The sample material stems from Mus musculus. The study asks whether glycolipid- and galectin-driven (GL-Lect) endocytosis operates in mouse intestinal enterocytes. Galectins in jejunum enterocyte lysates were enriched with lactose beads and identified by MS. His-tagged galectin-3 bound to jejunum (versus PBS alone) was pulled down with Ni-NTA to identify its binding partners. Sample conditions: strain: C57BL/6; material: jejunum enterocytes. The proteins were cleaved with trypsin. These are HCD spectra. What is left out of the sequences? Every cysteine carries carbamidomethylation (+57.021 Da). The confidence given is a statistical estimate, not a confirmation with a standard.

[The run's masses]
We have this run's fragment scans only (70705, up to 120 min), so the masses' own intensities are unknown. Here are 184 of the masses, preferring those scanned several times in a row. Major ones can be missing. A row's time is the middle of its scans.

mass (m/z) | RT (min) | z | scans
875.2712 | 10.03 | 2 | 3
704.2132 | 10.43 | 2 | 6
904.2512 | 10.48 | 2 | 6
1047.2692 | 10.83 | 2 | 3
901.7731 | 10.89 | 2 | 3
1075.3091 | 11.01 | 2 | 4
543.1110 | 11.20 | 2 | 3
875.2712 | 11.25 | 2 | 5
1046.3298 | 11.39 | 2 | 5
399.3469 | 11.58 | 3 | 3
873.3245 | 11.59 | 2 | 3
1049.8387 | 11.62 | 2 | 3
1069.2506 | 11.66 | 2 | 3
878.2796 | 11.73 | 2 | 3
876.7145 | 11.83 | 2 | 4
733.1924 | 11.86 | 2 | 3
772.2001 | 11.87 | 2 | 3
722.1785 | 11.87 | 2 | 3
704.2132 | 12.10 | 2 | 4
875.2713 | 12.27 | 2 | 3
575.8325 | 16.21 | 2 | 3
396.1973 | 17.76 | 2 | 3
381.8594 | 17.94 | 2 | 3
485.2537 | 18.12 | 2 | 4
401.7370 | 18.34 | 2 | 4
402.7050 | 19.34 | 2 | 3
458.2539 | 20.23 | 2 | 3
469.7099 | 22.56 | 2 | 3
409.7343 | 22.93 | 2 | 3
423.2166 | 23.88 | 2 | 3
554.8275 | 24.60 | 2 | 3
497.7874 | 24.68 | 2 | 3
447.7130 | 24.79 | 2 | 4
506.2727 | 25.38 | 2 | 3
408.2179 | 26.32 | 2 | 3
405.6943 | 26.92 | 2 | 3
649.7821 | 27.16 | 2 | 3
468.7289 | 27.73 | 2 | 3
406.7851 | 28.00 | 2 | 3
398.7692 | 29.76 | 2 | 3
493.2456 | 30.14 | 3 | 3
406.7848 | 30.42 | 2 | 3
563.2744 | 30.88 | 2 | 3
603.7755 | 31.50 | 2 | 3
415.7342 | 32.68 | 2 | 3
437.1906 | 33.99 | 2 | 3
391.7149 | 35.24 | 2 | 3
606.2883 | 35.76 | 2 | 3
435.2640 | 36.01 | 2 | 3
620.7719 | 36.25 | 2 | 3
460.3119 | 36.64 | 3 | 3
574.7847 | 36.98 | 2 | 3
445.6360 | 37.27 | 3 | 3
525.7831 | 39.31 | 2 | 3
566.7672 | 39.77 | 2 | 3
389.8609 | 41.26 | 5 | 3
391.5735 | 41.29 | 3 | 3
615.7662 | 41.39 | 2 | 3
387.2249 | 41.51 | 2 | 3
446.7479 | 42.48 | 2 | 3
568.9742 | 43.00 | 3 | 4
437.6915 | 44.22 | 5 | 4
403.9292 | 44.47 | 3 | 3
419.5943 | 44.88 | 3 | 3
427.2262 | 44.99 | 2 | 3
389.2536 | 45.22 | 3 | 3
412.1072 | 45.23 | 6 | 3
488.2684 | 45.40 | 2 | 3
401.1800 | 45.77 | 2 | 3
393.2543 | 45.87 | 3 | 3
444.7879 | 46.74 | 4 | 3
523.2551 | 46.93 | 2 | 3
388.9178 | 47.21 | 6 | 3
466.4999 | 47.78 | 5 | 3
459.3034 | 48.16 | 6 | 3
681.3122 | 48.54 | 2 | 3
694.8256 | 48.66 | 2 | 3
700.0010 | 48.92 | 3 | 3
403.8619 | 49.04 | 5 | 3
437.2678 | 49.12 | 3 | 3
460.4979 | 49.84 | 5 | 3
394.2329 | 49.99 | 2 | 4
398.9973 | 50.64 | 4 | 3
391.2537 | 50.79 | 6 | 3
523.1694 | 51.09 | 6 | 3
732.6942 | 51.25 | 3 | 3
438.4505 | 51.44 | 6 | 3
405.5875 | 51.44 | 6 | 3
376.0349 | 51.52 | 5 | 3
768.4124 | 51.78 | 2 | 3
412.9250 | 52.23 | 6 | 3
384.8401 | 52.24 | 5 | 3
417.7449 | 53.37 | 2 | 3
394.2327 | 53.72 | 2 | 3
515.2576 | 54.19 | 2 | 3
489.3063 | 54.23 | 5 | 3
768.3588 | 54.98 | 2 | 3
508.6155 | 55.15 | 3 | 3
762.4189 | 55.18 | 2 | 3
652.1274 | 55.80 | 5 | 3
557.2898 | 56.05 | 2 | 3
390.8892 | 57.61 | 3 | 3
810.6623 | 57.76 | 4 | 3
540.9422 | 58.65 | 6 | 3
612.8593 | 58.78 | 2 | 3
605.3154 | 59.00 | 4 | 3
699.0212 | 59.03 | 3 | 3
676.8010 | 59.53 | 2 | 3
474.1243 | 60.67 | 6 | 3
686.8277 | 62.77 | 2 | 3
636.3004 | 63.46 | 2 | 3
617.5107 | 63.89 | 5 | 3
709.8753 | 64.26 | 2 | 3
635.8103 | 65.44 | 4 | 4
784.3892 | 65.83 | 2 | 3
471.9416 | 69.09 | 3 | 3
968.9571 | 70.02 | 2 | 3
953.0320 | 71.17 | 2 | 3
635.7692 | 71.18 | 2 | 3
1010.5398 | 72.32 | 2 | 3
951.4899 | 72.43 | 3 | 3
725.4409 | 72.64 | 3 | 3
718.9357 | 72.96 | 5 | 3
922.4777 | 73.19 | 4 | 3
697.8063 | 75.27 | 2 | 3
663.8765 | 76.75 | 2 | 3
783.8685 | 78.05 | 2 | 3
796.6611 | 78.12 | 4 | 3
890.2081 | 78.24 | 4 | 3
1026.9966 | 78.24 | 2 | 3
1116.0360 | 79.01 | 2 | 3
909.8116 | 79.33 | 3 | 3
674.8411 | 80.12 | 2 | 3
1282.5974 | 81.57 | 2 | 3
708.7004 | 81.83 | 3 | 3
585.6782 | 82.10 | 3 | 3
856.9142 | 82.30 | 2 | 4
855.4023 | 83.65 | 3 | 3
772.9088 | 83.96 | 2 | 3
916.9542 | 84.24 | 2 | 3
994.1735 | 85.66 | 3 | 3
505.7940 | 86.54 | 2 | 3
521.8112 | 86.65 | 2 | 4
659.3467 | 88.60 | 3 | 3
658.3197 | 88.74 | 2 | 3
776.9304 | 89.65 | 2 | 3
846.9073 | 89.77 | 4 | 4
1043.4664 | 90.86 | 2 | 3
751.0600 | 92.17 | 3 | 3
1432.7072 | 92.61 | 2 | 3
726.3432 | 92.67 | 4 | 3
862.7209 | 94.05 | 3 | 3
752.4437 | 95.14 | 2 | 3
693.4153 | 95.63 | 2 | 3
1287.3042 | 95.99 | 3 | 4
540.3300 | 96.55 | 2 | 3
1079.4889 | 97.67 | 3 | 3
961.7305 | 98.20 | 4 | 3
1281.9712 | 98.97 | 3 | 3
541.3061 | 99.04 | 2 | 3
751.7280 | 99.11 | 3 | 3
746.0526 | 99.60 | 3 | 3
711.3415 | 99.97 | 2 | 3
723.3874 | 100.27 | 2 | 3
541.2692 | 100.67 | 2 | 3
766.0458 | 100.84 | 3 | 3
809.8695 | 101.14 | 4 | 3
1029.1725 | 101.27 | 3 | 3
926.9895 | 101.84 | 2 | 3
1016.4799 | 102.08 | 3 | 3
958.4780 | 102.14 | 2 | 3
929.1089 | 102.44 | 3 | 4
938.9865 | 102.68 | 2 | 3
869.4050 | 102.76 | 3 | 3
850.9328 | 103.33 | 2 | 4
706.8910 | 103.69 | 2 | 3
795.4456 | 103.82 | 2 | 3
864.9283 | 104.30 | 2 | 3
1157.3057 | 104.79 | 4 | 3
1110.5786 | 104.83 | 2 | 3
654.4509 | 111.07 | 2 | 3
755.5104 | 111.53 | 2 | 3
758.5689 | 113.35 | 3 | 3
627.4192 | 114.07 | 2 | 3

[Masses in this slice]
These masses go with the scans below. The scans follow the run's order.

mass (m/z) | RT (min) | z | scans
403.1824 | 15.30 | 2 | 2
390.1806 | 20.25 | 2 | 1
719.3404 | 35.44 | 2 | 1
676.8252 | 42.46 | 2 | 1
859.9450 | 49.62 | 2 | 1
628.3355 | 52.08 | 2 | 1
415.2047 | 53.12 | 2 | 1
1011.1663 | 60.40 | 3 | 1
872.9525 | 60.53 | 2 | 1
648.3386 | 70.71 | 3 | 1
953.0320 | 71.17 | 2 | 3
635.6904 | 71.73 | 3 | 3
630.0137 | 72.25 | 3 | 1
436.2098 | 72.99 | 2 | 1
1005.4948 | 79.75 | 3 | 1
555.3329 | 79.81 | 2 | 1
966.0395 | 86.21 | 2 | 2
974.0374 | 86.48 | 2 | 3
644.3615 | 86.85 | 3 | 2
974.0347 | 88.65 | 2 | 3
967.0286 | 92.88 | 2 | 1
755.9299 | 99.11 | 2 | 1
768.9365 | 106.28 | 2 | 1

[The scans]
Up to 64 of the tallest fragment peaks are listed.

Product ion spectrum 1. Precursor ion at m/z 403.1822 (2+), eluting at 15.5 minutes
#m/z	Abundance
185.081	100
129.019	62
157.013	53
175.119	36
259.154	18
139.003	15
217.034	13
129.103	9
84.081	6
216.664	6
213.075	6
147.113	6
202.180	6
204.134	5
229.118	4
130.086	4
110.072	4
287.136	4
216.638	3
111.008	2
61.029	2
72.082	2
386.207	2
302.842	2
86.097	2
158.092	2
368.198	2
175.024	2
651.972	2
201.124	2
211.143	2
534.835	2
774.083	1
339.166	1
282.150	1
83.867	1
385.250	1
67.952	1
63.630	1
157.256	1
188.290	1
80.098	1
What each peak is: none
Top candidate: unidentified

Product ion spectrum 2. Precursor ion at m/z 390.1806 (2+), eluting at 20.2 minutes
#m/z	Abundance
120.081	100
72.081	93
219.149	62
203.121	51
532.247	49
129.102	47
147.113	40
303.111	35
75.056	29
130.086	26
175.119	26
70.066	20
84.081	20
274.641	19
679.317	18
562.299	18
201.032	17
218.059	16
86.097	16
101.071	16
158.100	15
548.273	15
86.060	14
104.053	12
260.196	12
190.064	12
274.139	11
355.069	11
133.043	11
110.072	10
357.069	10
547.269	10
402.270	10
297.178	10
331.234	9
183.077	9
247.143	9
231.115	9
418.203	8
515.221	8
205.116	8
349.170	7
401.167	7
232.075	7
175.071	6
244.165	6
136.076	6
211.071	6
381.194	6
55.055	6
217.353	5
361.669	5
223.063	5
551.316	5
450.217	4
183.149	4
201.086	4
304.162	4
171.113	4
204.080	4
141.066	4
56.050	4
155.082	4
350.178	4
What each peak is: 84.08 immonium K-17, 86.10 immonium L/I, 129.10 y1-18, 130.09 y1-17, 133.04 immonium C(cam), 147.11 y1, 190.06 a2, 218.06 b2, 260.20 y2, 331.23 y3, 361.67 y6^2, 402.27 y4, 562.30 y5
Top candidate: GCCAALK
Reliability: 0.99

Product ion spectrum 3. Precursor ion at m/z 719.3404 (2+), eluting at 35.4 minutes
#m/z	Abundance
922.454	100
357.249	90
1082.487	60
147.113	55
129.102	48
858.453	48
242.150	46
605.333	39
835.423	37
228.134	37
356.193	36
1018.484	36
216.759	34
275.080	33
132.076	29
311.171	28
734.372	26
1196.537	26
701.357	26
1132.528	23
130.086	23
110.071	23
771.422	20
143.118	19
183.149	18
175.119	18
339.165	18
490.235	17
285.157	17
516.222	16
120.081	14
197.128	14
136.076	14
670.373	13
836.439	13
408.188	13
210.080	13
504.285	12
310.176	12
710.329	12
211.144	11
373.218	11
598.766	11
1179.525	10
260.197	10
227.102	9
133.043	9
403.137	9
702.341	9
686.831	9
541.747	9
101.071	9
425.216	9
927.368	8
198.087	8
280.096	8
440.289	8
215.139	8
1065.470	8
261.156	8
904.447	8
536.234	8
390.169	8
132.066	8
What each peak is: 101.07 a2, 129.10 y1-18, 130.09 y1-17, 133.04 immonium C(cam), 147.11 y1, 183.15 internal PI-28, 211.14 internal PI, 228.13 internal LN, 242.15 b3, 260.20 y2, 275.08 internal NC, 285.16 internal GLN, 339.17 b4-17, 356.19 b4, 357.25 y3, 440.29 y4-64, 504.29 y4, 516.22 b5, 541.75 y9^2, 598.77 y10^2, 605.33 y5, 670.37 y6-64, 710.33 prec-18^2, 734.37 y6, 771.42 y7-64, 835.42 y7, 858.45 y8-64, 904.45 y8-18, 922.45 y8, 1018.48 y9-64, 1082.49 y9, 1132.53 y10-64, 1196.54 y10
Top candidate: AGLNCSTETM[Oxidation]PIK
Reliability: 0.99

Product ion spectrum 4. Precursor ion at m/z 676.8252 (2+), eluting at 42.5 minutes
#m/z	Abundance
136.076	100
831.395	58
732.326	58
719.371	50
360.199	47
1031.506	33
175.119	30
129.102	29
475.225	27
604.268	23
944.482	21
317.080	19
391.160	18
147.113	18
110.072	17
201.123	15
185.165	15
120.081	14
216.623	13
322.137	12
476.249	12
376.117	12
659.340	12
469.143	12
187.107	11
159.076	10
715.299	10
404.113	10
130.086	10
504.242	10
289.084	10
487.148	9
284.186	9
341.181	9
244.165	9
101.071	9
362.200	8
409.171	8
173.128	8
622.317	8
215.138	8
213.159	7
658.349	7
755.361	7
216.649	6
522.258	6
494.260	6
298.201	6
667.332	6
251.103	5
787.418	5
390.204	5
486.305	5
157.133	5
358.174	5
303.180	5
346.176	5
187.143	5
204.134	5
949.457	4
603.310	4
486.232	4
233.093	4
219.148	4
What each peak is: 101.07 immonium Q, 136.08 immonium Y, 159.08 b2, 173.13 internal SL-28, 175.12 y1, 185.17 internal LV-28, 201.12 internal SL, 213.16 internal LV, 233.09 internal YS-18, 251.10 internal YS, 303.18 y2, 322.14 b3, 360.20 y3, 391.16 b4-18, 409.17 b4, 475.23 y4, 494.26 a5, 504.24 b5-18, 522.26 b5, 603.31 b6-18, 604.27 y5, 715.30 y6-17, 732.33 y6, 831.40 y7, 944.48 y8, 1031.51 y9
Top candidate: TGYSLVQEN[Deamidated]GQR
Reliability: 0.99

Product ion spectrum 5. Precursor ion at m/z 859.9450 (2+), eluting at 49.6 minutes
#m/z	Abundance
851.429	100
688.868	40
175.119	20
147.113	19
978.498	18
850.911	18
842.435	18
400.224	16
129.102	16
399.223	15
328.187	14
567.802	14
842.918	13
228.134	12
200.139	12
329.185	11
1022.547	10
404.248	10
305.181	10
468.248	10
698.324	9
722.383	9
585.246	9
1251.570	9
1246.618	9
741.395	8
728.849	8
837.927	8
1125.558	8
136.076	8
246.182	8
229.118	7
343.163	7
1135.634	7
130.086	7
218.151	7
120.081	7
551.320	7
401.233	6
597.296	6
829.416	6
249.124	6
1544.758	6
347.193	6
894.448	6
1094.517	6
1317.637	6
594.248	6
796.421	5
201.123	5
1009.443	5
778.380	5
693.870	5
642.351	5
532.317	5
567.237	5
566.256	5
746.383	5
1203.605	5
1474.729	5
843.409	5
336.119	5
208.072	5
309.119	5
What each peak is: 136.08 immonium Y, 175.12 y1, 200.14 a2, 201.12 internal LD-28, 228.13 b2, 229.12 internal LD, 343.16 b3, 567.80 y9^2, 688.87 y11^2, 741.40 b6, 746.38 y12^2, 851.43 prec-17^2, 978.50 y8, 1203.61 b10, 1246.62 y10-17, 1317.64 b11, 1474.73 y12-17, 1544.76 b13
Top candidate: NLDIERPTYTNLNR
Reliability: 0.99

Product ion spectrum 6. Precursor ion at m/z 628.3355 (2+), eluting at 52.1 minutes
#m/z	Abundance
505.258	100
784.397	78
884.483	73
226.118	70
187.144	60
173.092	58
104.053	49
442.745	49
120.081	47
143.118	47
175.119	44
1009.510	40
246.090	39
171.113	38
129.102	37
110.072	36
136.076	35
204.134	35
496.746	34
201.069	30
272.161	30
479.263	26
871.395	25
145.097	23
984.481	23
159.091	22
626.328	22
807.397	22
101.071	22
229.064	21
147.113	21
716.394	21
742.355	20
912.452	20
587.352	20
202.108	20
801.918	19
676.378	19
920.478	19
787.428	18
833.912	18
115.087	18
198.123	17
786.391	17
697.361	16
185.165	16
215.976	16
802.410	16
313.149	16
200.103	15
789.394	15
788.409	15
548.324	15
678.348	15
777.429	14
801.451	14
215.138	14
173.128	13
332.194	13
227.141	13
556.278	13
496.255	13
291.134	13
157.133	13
What each peak is: 143.12 a2, 171.11 b2, 175.12 y1, 442.75 y8^2, 587.35 y5, 716.39 y6, 787.43 y7, 884.48 y8
Top candidate: GLSNPAEVEALR
Reliability: 0.99
Probably mixed in: MNPQSAFFQGK, 2+, precursor 627.80. Ions: 147.11 y1, 204.13 y2, 246.09 b2, 332.19 y3, 479.26 y4, 626.33 y5, 784.40 y7, 912.45 y8, 1009.51 y9

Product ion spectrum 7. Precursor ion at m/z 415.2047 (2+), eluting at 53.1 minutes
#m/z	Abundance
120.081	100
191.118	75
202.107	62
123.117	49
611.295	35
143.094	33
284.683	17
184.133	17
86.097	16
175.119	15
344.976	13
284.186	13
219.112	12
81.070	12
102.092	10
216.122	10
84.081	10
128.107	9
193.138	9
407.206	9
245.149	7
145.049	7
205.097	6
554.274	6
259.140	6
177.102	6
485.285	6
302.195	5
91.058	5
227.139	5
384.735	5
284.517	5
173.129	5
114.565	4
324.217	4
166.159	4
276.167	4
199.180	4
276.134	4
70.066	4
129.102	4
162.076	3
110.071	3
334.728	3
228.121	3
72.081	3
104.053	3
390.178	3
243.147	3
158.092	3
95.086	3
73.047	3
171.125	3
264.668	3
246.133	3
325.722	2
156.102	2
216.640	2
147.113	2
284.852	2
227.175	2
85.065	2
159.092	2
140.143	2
What each peak is: 104.05 immonium M, 120.08 immonium F, 158.09 y1-17, 175.12 y1, 191.12 a2, 219.11 b2, 259.14 y2-17, 276.13 b3, 276.17 y2, 390.18 y3-17, 407.21 y3, 554.27 y4, 611.30 y5
Top candidate: AFGFMTR
Reliability: 0.99

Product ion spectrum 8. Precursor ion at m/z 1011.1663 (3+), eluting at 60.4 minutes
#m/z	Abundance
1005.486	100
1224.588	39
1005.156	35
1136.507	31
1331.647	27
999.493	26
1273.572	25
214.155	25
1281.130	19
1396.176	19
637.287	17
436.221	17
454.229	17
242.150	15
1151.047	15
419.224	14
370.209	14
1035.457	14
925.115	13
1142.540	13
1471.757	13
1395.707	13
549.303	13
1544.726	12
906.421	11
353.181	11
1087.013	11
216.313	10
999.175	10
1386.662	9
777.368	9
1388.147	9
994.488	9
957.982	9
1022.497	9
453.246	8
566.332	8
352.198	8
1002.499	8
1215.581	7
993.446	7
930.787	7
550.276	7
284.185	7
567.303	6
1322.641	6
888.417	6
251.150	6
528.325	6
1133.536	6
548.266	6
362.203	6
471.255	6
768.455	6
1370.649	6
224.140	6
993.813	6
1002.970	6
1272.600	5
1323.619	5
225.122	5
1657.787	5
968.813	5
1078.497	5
What each peak is: 214.16 a2, 224.14 b2-18, 225.12 b2-17, 242.15 b2, 251.15 internal LH, 352.20 b3-18, 353.18 b3-17, 362.20 y3, 370.21 b3, 419.22 y4, 453.25 b4-18, 454.23 b4-17, 471.26 b4, 548.27 y5, 566.33 b5-18, 567.30 b5-17, 637.29 y11^2, 777.37 y7, 888.42 y8-18, 906.42 y8, 930.79 y24^3, 957.98 y17^2, 1005.16 prec-18^3, 1005.49 prec-17^3, 1022.50 y18^2, 1035.46 y9, 1078.50 y19-17^2, 1087.01 y19^2, 1136.51 y10, 1142.54 y20-17^2, 1151.05 y20^2, 1215.58 y21-18^2, 1224.59 y21^2, 1272.60 y22-17^2, 1273.57 y11, 1281.13 y22^2, 1322.64 y23-18^2, 1331.65 y23^2, 1370.65 b24-17^2, 1386.66 y12, 1544.73 y14, 1657.79 y15
Top candidate: QLQTLFQEEKELGTLHTEETQEGSQK
Reliability: 0.99

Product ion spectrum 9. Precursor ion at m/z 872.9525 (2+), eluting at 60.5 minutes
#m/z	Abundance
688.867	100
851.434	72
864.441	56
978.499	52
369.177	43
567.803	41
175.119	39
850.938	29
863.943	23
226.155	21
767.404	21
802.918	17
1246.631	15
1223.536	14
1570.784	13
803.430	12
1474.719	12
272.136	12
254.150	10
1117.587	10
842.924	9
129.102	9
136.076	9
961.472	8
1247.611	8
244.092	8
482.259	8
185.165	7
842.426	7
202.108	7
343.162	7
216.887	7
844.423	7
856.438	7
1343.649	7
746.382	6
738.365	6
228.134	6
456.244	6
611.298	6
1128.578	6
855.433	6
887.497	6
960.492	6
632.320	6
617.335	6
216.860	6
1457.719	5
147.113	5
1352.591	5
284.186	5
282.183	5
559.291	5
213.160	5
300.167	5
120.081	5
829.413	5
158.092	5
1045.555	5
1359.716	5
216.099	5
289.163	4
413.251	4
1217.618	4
Relative to scan 5, this peptide measures about 26.01 Da heavier. Shared peaks include that scan's y1, y8, y9^2, y11^2 and y12^2. Shifted by that mass: scan 5's b2 to 254.15, b3 to 369.18, b6 to 767.40, b11 to 1343.65, b13 to 1570.78.
What each peak is: 136.08 immonium Y, 158.09 y1-17, 175.12 y1, 216.10 internal TN, 226.16 a2, 228.13 internal NL, 254.15 b2, 272.14 y2-17, 289.16 y2, 369.18 b3, 482.26 b4, 559.29 y9-17^2, 567.80 y9^2, 611.30 b5, 617.34 y5, 632.32 y10^2, 688.87 y11^2, 746.38 y12^2, 767.40 b6, 802.92 y13^2, 863.94 prec-18^2, 864.44 b7, 960.49 y8-18, 961.47 y8-17, 978.50 y8, 1117.59 y9-17, 1128.58 b9, 1246.63 y10-17, 1343.65 b11, 1359.72 y11-17, 1474.72 y12-17, 1570.78 b13
Top candidate: [Delta:H(2)C(2)]-NLDIERPTYTNLNR
Reliability: 0.85

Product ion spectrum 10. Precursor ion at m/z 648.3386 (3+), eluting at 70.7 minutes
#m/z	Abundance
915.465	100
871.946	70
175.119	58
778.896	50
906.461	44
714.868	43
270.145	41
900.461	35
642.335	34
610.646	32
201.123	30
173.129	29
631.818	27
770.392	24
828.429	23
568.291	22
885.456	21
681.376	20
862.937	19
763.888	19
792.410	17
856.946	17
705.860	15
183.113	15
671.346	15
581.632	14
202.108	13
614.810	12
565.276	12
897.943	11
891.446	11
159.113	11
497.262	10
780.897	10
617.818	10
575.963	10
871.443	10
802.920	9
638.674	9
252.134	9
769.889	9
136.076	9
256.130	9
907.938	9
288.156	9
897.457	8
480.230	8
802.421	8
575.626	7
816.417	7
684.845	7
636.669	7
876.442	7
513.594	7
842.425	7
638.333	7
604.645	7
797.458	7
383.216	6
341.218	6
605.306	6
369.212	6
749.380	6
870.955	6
What each peak is: 173.13 a2, 175.12 y1, 183.11 b2-18, 201.12 b2, 270.15 b3-18, 288.16 b3, 369.21 b4-18, 383.22 y3, 480.23 y4-17, 497.26 y4, 565.28 y10^2, 568.29 y5, 581.63 y16^3, 610.65 y17^3, 614.81 y11^2, 642.34 prec-18^3, 671.35 y12^2, 681.38 y6, 705.86 y13-18^2, 714.87 y13^2, 769.89 y14-18^2, 770.39 y14-17^2, 778.90 y14^2, 828.43 y15^2, 862.94 y16-18^2, 871.95 y16^2, 876.44 b17-17^2, 906.46 y17-18^2, 915.47 y17^2
Top candidate: ISSVQSIVPALEIANAHR plus a calcium ion in place of two protons (+37.947 Da), site not determined
Reliability: 0.90

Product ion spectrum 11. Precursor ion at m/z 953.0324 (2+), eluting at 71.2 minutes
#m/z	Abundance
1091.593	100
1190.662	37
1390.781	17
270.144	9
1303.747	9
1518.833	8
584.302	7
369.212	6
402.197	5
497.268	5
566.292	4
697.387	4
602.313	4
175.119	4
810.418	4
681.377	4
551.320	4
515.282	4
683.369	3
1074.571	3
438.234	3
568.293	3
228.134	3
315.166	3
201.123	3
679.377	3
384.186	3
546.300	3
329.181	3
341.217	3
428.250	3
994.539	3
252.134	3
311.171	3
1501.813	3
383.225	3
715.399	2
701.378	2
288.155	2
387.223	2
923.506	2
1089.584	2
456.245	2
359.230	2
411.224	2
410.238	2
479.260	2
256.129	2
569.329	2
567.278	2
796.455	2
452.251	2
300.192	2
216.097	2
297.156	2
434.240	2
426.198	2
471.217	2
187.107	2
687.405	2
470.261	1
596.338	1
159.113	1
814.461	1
Against scan 10, this peptide measures about 37.94 Da lighter. Shared peaks include scan 10's b2, b3, y1, y5 and y6. Moved by the same mass, divided by the ion's charge: scan 10's y10^2 to 546.30.
What each peak is: 159.11 internal SV-28, 175.12 y1, 187.11 internal SV, 201.12 b2, 216.10 internal QS, 228.13 internal VQ, 270.14 b3-18, 288.16 b3, 297.16 internal SVQ-18, 300.19 internal SIV, 311.17 internal QSI-18, 315.17 internal SVQ, 329.18 internal QSI, 359.23 a4, 369.21 b4-18, 387.22 b4, 402.20 internal SSVQ, 411.22 internal PALE, 428.25 internal VQSI, 497.27 b5-18, 515.28 b5, 546.30 y10^2, 568.29 y5, 584.30 b6-18, 602.31 b6, 681.38 y6, 687.41 a7, 697.39 b7-18, 715.40 b7, 796.46 b8-18, 810.42 y7, 814.46 b8, 923.51 y8, 994.54 y9, 1074.57 y10-17, 1091.59 y10, 1190.66 y11, 1303.75 y12, 1390.78 y13, 1501.81 y14-17, 1518.83 y14
Top candidate: ISSVQSIVPALEIANAHR
Reliability: 0.99

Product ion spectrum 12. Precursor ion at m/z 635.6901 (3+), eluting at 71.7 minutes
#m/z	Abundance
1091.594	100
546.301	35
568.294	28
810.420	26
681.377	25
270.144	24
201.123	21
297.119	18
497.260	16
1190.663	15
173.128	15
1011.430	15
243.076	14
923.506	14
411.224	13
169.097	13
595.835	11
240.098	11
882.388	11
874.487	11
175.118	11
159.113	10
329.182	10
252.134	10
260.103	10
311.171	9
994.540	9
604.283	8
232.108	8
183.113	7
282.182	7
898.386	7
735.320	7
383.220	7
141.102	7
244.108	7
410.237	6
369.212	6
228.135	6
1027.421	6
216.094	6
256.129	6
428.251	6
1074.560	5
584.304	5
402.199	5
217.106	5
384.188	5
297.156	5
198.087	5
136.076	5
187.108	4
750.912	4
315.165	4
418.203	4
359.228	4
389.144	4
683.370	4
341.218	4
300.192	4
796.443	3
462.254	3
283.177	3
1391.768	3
Same neutral mass as scan 11, at another charge. Shared peaks include that scan's y5, y6, y7, y8, y9, y10, y10^2 and y11.
What each peak is: 141.10 internal PA-28, 159.11 internal SV-28, 169.10 internal PA, 173.13 a2, 175.12 y1, 183.11 b2-18, 187.11 internal SV, 201.12 b2, 228.14 internal VQ, 270.14 b3-18, 282.18 internal PAL, 297.16 internal SVQ-18, 300.19 internal SIV, 311.17 internal QSI-18, 315.17 internal SVQ, 329.18 internal QSI, 369.21 b4-18, 402.20 internal SSVQ, 411.22 internal PALE, 428.25 internal VQSI, 462.25 y8^2, 497.26 y4, 546.30 y10^2, 568.29 y5, 584.30 b6-18, 595.84 y11^2, 681.38 y6, 750.91 y14-18^2, 810.42 y7, 923.51 y8, 994.54 y9, 1074.56 y10-17, 1091.59 y10, 1190.66 y11, 1391.77 b14-17
Top candidate: ISSVQSIVPALEIANAHR
Reliability: 0.99

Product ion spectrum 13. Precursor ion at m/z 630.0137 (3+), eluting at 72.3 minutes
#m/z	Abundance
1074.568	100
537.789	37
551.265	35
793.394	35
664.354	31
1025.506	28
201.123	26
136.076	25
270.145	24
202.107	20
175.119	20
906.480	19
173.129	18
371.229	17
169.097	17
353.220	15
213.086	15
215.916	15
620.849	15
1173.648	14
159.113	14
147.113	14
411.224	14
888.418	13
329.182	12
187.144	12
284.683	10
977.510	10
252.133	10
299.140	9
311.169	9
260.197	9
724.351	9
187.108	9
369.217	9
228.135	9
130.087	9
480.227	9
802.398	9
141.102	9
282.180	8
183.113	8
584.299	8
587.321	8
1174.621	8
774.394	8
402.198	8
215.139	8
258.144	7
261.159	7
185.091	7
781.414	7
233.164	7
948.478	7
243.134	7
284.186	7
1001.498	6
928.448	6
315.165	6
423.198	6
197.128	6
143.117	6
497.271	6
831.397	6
Relative to scan 12, this peptide measures about 17.03 Da lighter. The peaks in common include scan 12's b2 and y1. Shifted by that mass: that scan's y4 to 480.23, y5 to 551.27, y6 to 664.35, y7 to 793.39, y8 to 906.48.
What each peak is: 141.10 internal PA-28, 159.11 internal SV-28, 169.10 internal PA, 173.13 a2, 175.12 y1, 183.11 b2-18, 187.11 internal SV, 197.13 internal VP, 201.12 b2, 215.14 internal LE-28, 228.14 internal VQ, 243.13 internal LE, 270.15 b3-18, 282.18 internal PAL, 311.17 internal QSI-18, 315.17 internal SVQ, 329.18 internal QSI, 369.22 b4-18, 402.20 internal SSVQ, 411.22 internal PALE, 480.23 y4, 497.27 b5-18, 537.79 y10^2, 551.27 y5, 584.30 b6-18, 587.32 y11^2, 664.35 y6, 793.39 y7, 906.48 y8, 977.51 y9, 1074.57 y10, 1173.65 y11
Top candidate: ISSVQSIVPALEIAN[Ammonia-loss]AHR
Reliability: 0.70

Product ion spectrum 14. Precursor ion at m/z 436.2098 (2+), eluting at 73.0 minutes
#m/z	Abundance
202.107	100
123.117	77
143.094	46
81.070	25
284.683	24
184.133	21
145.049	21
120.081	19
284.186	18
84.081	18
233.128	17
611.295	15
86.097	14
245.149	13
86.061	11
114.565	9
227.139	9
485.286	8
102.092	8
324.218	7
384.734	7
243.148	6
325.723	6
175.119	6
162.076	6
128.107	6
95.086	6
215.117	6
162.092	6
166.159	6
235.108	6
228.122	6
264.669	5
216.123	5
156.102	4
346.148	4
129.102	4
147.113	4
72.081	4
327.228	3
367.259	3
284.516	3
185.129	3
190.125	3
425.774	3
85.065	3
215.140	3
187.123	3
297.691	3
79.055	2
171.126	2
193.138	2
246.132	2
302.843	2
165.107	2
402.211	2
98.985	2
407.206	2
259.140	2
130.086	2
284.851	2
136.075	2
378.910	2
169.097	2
Compared with scan 7, this peptide measures about 42.01 Da heavier. Shared peaks include scan 7's y1, y3 and y5.
What each peak is: 86.06 a1, 120.08 immonium F, 175.12 y1, 233.13 a2, 259.14 y2-17, 407.21 y3, 611.30 y5
Top candidate: [Acetyl]-AFGFMTR
Reliability: 0.90

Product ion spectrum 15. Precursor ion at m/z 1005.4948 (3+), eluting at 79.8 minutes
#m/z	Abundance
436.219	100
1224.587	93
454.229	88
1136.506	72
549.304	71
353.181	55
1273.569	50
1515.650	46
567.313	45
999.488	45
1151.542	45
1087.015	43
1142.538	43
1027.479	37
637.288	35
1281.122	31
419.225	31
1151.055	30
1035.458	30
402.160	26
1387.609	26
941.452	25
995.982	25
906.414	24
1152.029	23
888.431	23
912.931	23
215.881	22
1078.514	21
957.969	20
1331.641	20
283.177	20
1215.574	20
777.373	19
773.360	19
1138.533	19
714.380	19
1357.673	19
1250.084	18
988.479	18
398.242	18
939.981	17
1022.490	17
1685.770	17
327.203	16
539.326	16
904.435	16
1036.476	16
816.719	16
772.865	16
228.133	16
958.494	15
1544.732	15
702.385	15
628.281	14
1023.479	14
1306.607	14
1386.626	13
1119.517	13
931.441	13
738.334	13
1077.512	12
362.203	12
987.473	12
Compared with scan 8, the neutral mass is about 17.01 Da lighter. The peaks in common include scan 8's y14, y17^2, y18^2, y19^2, y20^2, y21^2, y22^2 and y23^2. Moved by the same mass: scan 8's b4 to 454.23.
What each peak is: 353.18 b3, 362.20 y3, 402.16 internal QEGS, 419.23 y4, 436.22 b4-18, 454.23 b4, 549.30 b5-18, 567.31 b5, 628.28 y11-18^2, 637.29 y11^2, 714.38 b6, 772.87 y14^2, 773.36 y14^2 isotope, 777.37 y7, 906.41 y8, 939.98 b16^2, 957.97 y17^2, 999.49 prec-18^3, 1022.49 y18^2, 1035.46 y9, 1078.51 y19-17^2, 1087.02 y19^2, 1136.51 y10, 1142.54 y20-17^2, 1151.06 y20^2, 1215.57 y21-18^2, 1224.59 y21^2, 1273.57 y11, 1281.12 y22^2, 1331.64 y23^2, 1357.67 b11, 1544.73 y14
Top candidate: [Gln->pyro-Glu]-QLQTLFQEEKELGTLHTEETQEGSQK
Reliability: 0.99
Probably mixed in: NIVAVGAGFCDGLGFGDNTK, 2+, precursor 1006.49. Ions: 228.13 b2, 327.20 b3, 398.24 b4, 1023.48 y10, 1515.65 y15

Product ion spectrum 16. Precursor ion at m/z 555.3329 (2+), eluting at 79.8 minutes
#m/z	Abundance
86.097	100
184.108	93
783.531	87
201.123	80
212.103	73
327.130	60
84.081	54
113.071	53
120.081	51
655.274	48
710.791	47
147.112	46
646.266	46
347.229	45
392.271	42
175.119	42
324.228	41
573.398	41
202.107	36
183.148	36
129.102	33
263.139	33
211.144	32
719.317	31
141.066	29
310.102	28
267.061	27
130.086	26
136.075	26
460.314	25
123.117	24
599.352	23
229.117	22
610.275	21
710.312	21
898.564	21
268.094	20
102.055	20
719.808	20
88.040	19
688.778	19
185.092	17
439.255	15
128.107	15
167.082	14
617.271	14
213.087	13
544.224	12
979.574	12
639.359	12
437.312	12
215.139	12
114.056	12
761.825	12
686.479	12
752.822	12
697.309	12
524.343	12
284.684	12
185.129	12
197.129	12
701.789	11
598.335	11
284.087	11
What each peak is: 84.08 immonium K-17, 86.10 immonium L/I, 88.04 immonium D, 113.07 a1, 129.10 y1-18, 130.09 y1-17, 141.07 b1, 147.11 y1, 183.15 internal PI-28, 184.11 a2, 185.09 internal DP-28, 201.12 internal IS, 211.14 internal PI, 212.10 b2, 213.09 internal DP, 310.10 b3-17, 324.23 internal PIL, 327.13 b3, 347.23 y3, 392.27 y7^2, 437.31 internal PILI, 439.26 internal DPIL, 460.31 y4, 524.34 internal PILIS, 573.40 y5, 686.48 y6, 783.53 y7, 898.56 y8
Top candidate: [Delta:H(2)C(2)]-NADPILISLK
Reliability: 0.85

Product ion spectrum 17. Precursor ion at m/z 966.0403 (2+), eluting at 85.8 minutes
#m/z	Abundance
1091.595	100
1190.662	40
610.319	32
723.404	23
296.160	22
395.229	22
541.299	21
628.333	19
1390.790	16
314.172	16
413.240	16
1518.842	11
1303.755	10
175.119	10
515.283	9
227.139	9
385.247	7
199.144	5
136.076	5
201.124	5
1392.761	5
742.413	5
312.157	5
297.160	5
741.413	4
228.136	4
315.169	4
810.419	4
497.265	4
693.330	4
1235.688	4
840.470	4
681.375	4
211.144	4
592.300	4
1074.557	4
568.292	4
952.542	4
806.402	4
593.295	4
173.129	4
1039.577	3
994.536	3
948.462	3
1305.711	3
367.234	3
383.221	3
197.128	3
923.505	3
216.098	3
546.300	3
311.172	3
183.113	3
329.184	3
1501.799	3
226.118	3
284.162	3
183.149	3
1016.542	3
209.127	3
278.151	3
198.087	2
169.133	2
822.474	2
Against scan 11, the neutral mass is about 26.02 Da heavier. Shared peaks include scan 11's y8, y9, y10, y10^2, y11, y12, y13 and y14. Shifted by that mass: scan 11's b2 to 227.14, b3 to 314.17, b4 to 413.24, b5 to 541.30, b6 to 628.33.
What each peak is: 169.13 internal VP-28, 173.13 internal SI-28, 175.12 y1, 183.11 internal SI-18, 197.13 internal VP, 198.09 internal QS-18, 199.14 a2, 201.12 internal SI, 209.13 b2-18, 216.10 internal QS, 227.14 b2, 228.14 internal VQ, 296.16 b3-18, 311.17 internal QSI-18, 314.17 b3, 329.18 internal QSI, 383.22 y3, 385.25 a4, 395.23 b4-18, 413.24 b4, 497.27 y4, 541.30 b5, 546.30 y10^2, 568.29 y5, 610.32 b6-18, 628.33 b6, 681.38 y6, 723.40 b7-18, 741.41 b7, 810.42 y7, 822.47 b8-18, 840.47 b8, 923.51 y8, 994.54 y9, 1074.56 y10-17, 1091.60 y10, 1190.66 y11, 1303.76 y12, 1390.79 y13, 1501.80 y14-17, 1518.84 y14
Top candidate: [Delta:H(2)C(2)]-ISSVQSIVPALEIANAHR
Reliability: 0.90

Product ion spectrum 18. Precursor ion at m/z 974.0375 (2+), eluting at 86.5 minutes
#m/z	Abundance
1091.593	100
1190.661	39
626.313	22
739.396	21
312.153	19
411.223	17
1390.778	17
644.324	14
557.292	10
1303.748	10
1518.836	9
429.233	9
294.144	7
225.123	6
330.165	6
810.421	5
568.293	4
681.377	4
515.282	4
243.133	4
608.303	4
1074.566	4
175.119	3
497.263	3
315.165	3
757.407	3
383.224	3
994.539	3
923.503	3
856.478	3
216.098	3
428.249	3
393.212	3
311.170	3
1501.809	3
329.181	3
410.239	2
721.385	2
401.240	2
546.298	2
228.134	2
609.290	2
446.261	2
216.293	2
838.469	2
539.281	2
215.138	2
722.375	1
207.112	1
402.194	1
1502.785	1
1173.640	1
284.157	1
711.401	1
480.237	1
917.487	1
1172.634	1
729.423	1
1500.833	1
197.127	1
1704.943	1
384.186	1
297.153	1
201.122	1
Against scan 11, this peptide measures about 42.01 Da heavier. Recurring here: scan 11's y8, y9, y10, y10^2, y11, y12, y13 and y14. Shifted by that mass: scan 11's b2 to 243.13, b3 to 330.17, b4 to 429.23, b5 to 557.29, b6 to 644.32.
What each peak is: 175.12 y1, 197.13 internal VP, 201.12 internal SI, 215.14 a2, 216.10 internal QS, 225.12 b2-18, 228.13 internal VQ, 243.13 b2, 297.15 internal SVQ-18, 311.17 internal QSI-18, 312.15 b3-18, 315.17 internal SVQ, 329.18 internal QSI, 330.17 b3, 401.24 a4, 402.19 internal SSVQ, 411.22 b4-18, 428.25 internal VQSI, 429.23 b4, 539.28 b5-18, 546.30 y10^2, 557.29 b5, 568.29 y5, 626.31 b6-18, 644.32 b6, 681.38 y6, 739.40 b7-18, 757.41 b7, 810.42 y7, 838.47 b8-18, 856.48 b8, 923.50 y8, 994.54 y9, 1074.57 y10-17, 1091.59 y10, 1173.64 y11-17, 1190.66 y11, 1303.75 y12, 1390.78 y13, 1500.83 y14-18, 1501.81 y14-17, 1518.84 y14, 1704.94 y16
Top candidate: [Acetyl]-ISSVQSIVPALEIANAHR
Reliability: 0.75

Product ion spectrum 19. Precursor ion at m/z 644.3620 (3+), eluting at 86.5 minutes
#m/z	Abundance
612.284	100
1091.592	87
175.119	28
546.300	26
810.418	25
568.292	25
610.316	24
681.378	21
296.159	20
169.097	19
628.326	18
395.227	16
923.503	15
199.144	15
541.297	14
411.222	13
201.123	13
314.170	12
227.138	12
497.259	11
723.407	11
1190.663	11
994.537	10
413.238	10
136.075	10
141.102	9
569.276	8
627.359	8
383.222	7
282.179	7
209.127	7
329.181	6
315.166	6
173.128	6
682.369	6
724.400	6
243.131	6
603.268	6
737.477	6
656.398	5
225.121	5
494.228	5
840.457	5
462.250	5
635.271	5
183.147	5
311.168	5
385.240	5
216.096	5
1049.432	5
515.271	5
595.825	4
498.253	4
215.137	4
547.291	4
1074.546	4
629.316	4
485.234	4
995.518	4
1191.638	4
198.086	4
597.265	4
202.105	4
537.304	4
The same neutral mass as scan 17, at another charge. Recurring here: that scan's y5, y6, y7, y8, y9, y10, y10^2 and y11.
What each peak is: 141.10 internal PA-28, 169.10 internal PA, 173.13 internal SI-28, 175.12 y1, 198.09 internal QS-18, 199.14 a2, 201.12 internal SI, 209.13 b2-18, 215.14 internal LE-28, 216.10 internal QS, 225.12 internal LE-18, 227.14 b2, 243.13 internal LE, 282.18 internal PAL, 296.16 b3-18, 311.17 internal QSI-18, 314.17 b3, 315.17 internal SVQ, 329.18 internal QSI, 385.24 a4, 395.23 b4-18, 411.22 internal PALE, 413.24 b4, 462.25 y8^2, 497.26 y4, 541.30 b5, 546.30 y10^2, 568.29 y5, 610.32 b6-18, 628.33 b6, 681.38 y6, 723.41 b7-18, 810.42 y7, 923.50 y8, 994.54 y9, 1091.59 y10, 1190.66 y11
Top candidate: [Delta:H(2)C(2)]-ISSVQSIVPALEIANAHR
Reliability: 0.90

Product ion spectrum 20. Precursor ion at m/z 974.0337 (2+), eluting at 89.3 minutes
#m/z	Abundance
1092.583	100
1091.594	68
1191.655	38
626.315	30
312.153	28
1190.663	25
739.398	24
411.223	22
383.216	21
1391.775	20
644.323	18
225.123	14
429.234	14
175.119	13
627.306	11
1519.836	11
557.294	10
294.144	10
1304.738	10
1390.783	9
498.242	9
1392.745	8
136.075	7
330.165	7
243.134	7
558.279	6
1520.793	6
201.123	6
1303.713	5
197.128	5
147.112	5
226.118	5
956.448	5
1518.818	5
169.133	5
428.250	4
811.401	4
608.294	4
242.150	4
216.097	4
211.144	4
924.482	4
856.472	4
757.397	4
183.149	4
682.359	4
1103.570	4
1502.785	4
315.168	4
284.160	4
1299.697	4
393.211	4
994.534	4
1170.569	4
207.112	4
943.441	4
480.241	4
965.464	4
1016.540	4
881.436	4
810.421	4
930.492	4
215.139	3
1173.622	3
Against scan 11, the neutral mass is about 42.00 Da heavier. Recurring here: that scan's y1, y7, y9, y10, y11 and y13. Shifted by that mass: scan 11's b3 to 330.17, b4 to 429.23, b5 to 557.29, b6 to 644.32, b8 to 856.47.
What each peak is: 169.13 internal VP-28, 175.12 y1, 197.13 internal VP, 201.12 internal SI, 215.14 a2, 216.10 internal QS, 225.12 b2-18, 243.13 b2, 312.15 b3-18, 315.17 internal SVQ, 330.17 b3, 383.22 y3, 411.22 b4-18, 428.25 internal VQSI, 429.23 b4, 557.29 b5, 626.32 b6-18, 644.32 b6, 739.40 b7-18, 810.42 y7, 856.47 b8, 994.53 y9, 1091.59 y10, 1190.66 y11, 1390.78 y13
Top candidate: [Acetyl]-ISSVQSIVPALEIANAHR
Reliability: 0.90

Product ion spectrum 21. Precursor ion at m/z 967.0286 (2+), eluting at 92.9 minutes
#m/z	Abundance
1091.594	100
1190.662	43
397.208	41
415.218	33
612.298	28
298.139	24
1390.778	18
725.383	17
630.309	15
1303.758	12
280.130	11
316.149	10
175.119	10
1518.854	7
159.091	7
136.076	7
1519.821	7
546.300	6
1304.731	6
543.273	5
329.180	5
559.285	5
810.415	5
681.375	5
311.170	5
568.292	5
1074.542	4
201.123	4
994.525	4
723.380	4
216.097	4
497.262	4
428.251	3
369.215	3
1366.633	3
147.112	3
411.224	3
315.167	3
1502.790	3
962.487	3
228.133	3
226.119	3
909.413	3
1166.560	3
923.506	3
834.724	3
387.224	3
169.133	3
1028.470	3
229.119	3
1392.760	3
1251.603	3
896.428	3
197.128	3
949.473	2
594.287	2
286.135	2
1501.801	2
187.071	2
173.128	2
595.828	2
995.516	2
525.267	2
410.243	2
Compared with scan 11, this peptide measures about 27.99 Da heavier. The peaks in common include scan 11's y8, y9, y10, y10^2, y11, y12, y13 and y14. Shifted by that mass: scan 11's b2 to 229.12, b3 to 316.15, b4 to 415.22, b5 to 543.27, b6 to 630.31.
What each peak is: 169.13 internal VP-28, 175.12 y1, 197.13 internal VP, 201.12 a2, 216.10 internal QS, 228.13 internal VQ, 229.12 b2, 298.14 b3-18, 311.17 internal QSI-18, 315.17 internal SVQ, 316.15 b3, 329.18 internal QSI, 387.22 a4, 397.21 b4-18, 411.22 internal PALE, 415.22 b4, 428.25 internal VQSI, 497.26 y4, 525.27 b5-18, 543.27 b5, 546.30 y10^2, 568.29 y5, 595.83 y11^2, 612.30 b6-18, 630.31 b6, 681.38 y6, 725.38 b7-18, 810.42 y7, 923.51 y8, 994.53 y9, 1091.59 y10, 1190.66 y11, 1303.76 y12, 1390.78 y13, 1501.80 y14-17, 1518.85 y14
Top candidate: [Formyl]-ISSVQSIVPALEIANAHR
Reliability: 0.65
Other candidates: ISS[Formyl]VQSIVPALEIANAHR, 0.15; IS[Formyl]SVQSIVPALEIANAHR, 0.05
The peaks do not settle the modification site.

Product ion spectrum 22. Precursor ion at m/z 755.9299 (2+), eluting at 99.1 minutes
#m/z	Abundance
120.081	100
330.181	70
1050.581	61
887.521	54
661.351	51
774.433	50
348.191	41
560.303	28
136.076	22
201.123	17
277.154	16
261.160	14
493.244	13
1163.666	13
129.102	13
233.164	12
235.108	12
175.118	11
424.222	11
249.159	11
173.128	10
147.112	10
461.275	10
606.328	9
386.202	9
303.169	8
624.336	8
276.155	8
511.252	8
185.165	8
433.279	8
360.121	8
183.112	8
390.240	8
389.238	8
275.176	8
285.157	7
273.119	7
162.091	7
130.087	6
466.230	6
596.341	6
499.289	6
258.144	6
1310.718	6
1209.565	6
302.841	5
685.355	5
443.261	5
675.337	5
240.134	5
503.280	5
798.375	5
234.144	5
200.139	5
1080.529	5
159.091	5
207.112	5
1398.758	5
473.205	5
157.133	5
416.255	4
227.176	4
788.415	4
What each peak is: 120.08 immonium F, 129.10 y1-18, 130.09 y1-17, 136.08 immonium Y, 147.11 y1, 173.13 a2, 183.11 b2-18, 201.12 b2, 207.11 internal SF-28, 227.18 internal LI, 233.16 internal FL-28, 235.11 internal SF, 249.16 internal LY-28, 258.14 y2-18, 261.16 internal FL, 273.12 internal TGN, 276.16 y2, 277.15 internal LY, 285.16 internal GNL, 330.18 b3-18, 348.19 b3, 386.20 internal ITGN, 389.24 y3, 390.24 internal LYL, 424.22 internal FLY, 433.28 a4, 443.26 b4-18, 461.28 b4, 503.28 y4, 511.25 internal SFLY, 560.30 y5, 596.34 a5, 606.33 b5-18, 624.34 b5, 661.35 y6, 774.43 y7, 887.52 y8, 1050.58 y9, 1163.67 y10
Top candidate: LSFLYLITGNLEK
Reliability: 0.99

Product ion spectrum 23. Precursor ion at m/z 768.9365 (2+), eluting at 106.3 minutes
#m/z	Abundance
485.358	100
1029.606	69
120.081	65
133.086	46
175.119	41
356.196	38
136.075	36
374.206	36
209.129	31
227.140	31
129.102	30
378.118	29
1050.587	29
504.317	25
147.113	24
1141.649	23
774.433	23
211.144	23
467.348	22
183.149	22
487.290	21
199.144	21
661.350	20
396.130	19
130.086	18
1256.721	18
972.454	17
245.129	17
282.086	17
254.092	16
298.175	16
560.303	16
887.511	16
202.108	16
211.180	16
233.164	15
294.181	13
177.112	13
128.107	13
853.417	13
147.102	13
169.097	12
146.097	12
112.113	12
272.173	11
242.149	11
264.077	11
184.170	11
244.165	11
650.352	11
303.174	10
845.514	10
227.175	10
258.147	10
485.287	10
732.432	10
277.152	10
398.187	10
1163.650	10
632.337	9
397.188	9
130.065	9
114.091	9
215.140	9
Relative to scan 22, the neutral mass is about 26.01 Da heavier. Shared peaks include that scan's y1, y5, y6, y7, y8, y9 and y10. Shifted by that mass: that scan's b2 to 227.14, b3 to 374.21, b4 to 487.29, b5 to 650.35.
What each peak is: 112.11 a1, 120.08 immonium F, 129.10 y1-18, 130.09 y1-17, 136.08 immonium Y, 147.11 y1, 199.14 a2, 209.13 b2-18, 227.14 b2, 258.15 y2-18, 356.20 b3-18, 374.21 b3, 487.29 b4, 560.30 y5, 632.34 b5-18, 650.35 b5, 661.35 y6, 774.43 y7, 887.51 y8, 1050.59 y9, 1163.65 y10
Top candidate: [Delta:H(2)C(2)]-LSFLYLITGNLEK
Reliability: 0.85

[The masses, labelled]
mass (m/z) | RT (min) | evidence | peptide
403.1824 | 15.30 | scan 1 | unlabelled
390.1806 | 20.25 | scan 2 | GCCAALK
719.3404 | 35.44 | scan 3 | AGLNCSTETM[Oxidation]PIK
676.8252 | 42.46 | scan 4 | TGYSLVQEN[Deamidated]GQR
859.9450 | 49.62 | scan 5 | NLDIERPTYTNLNR
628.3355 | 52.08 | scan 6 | GLSNPAEVEALR
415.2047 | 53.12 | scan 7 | AFGFMTR
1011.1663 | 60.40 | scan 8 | QLQTLFQEEKELGTLHTEETQEGSQK
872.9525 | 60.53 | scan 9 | [Delta:H(2)C(2)]-NLDIERPTYTNLNR
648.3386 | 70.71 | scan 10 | ISSVQSIVPALEIANAHR, carrying a calcium ion in place of two protons (+37.947 Da) at an undetermined site
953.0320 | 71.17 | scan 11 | ISSVQSIVPALEIANAHR
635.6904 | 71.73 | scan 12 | ISSVQSIVPALEIANAHR
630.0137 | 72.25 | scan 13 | ISSVQSIVPALEIAN[Ammonia-loss]AHR (uncertain)
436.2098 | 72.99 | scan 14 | [Acetyl]-AFGFMTR
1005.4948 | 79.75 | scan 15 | [Gln->pyro-Glu]-QLQTLFQEEKELGTLHTEETQEGSQK
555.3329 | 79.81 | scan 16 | [Delta:H(2)C(2)]-NADPILISLK
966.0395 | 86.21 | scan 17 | [Delta:H(2)C(2)]-ISSVQSIVPALEIANAHR
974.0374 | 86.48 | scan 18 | [Acetyl]-ISSVQSIVPALEIANAHR (uncertain)
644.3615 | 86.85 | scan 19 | [Delta:H(2)C(2)]-ISSVQSIVPALEIANAHR
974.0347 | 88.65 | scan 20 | [Acetyl]-ISSVQSIVPALEIANAHR
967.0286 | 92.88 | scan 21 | [Formyl]-ISSVQSIVPALEIANAHR (site uncertain)
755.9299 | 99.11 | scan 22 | LSFLYLITGNLEK
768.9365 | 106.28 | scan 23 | [Delta:H(2)C(2)]-LSFLYLITGNLEK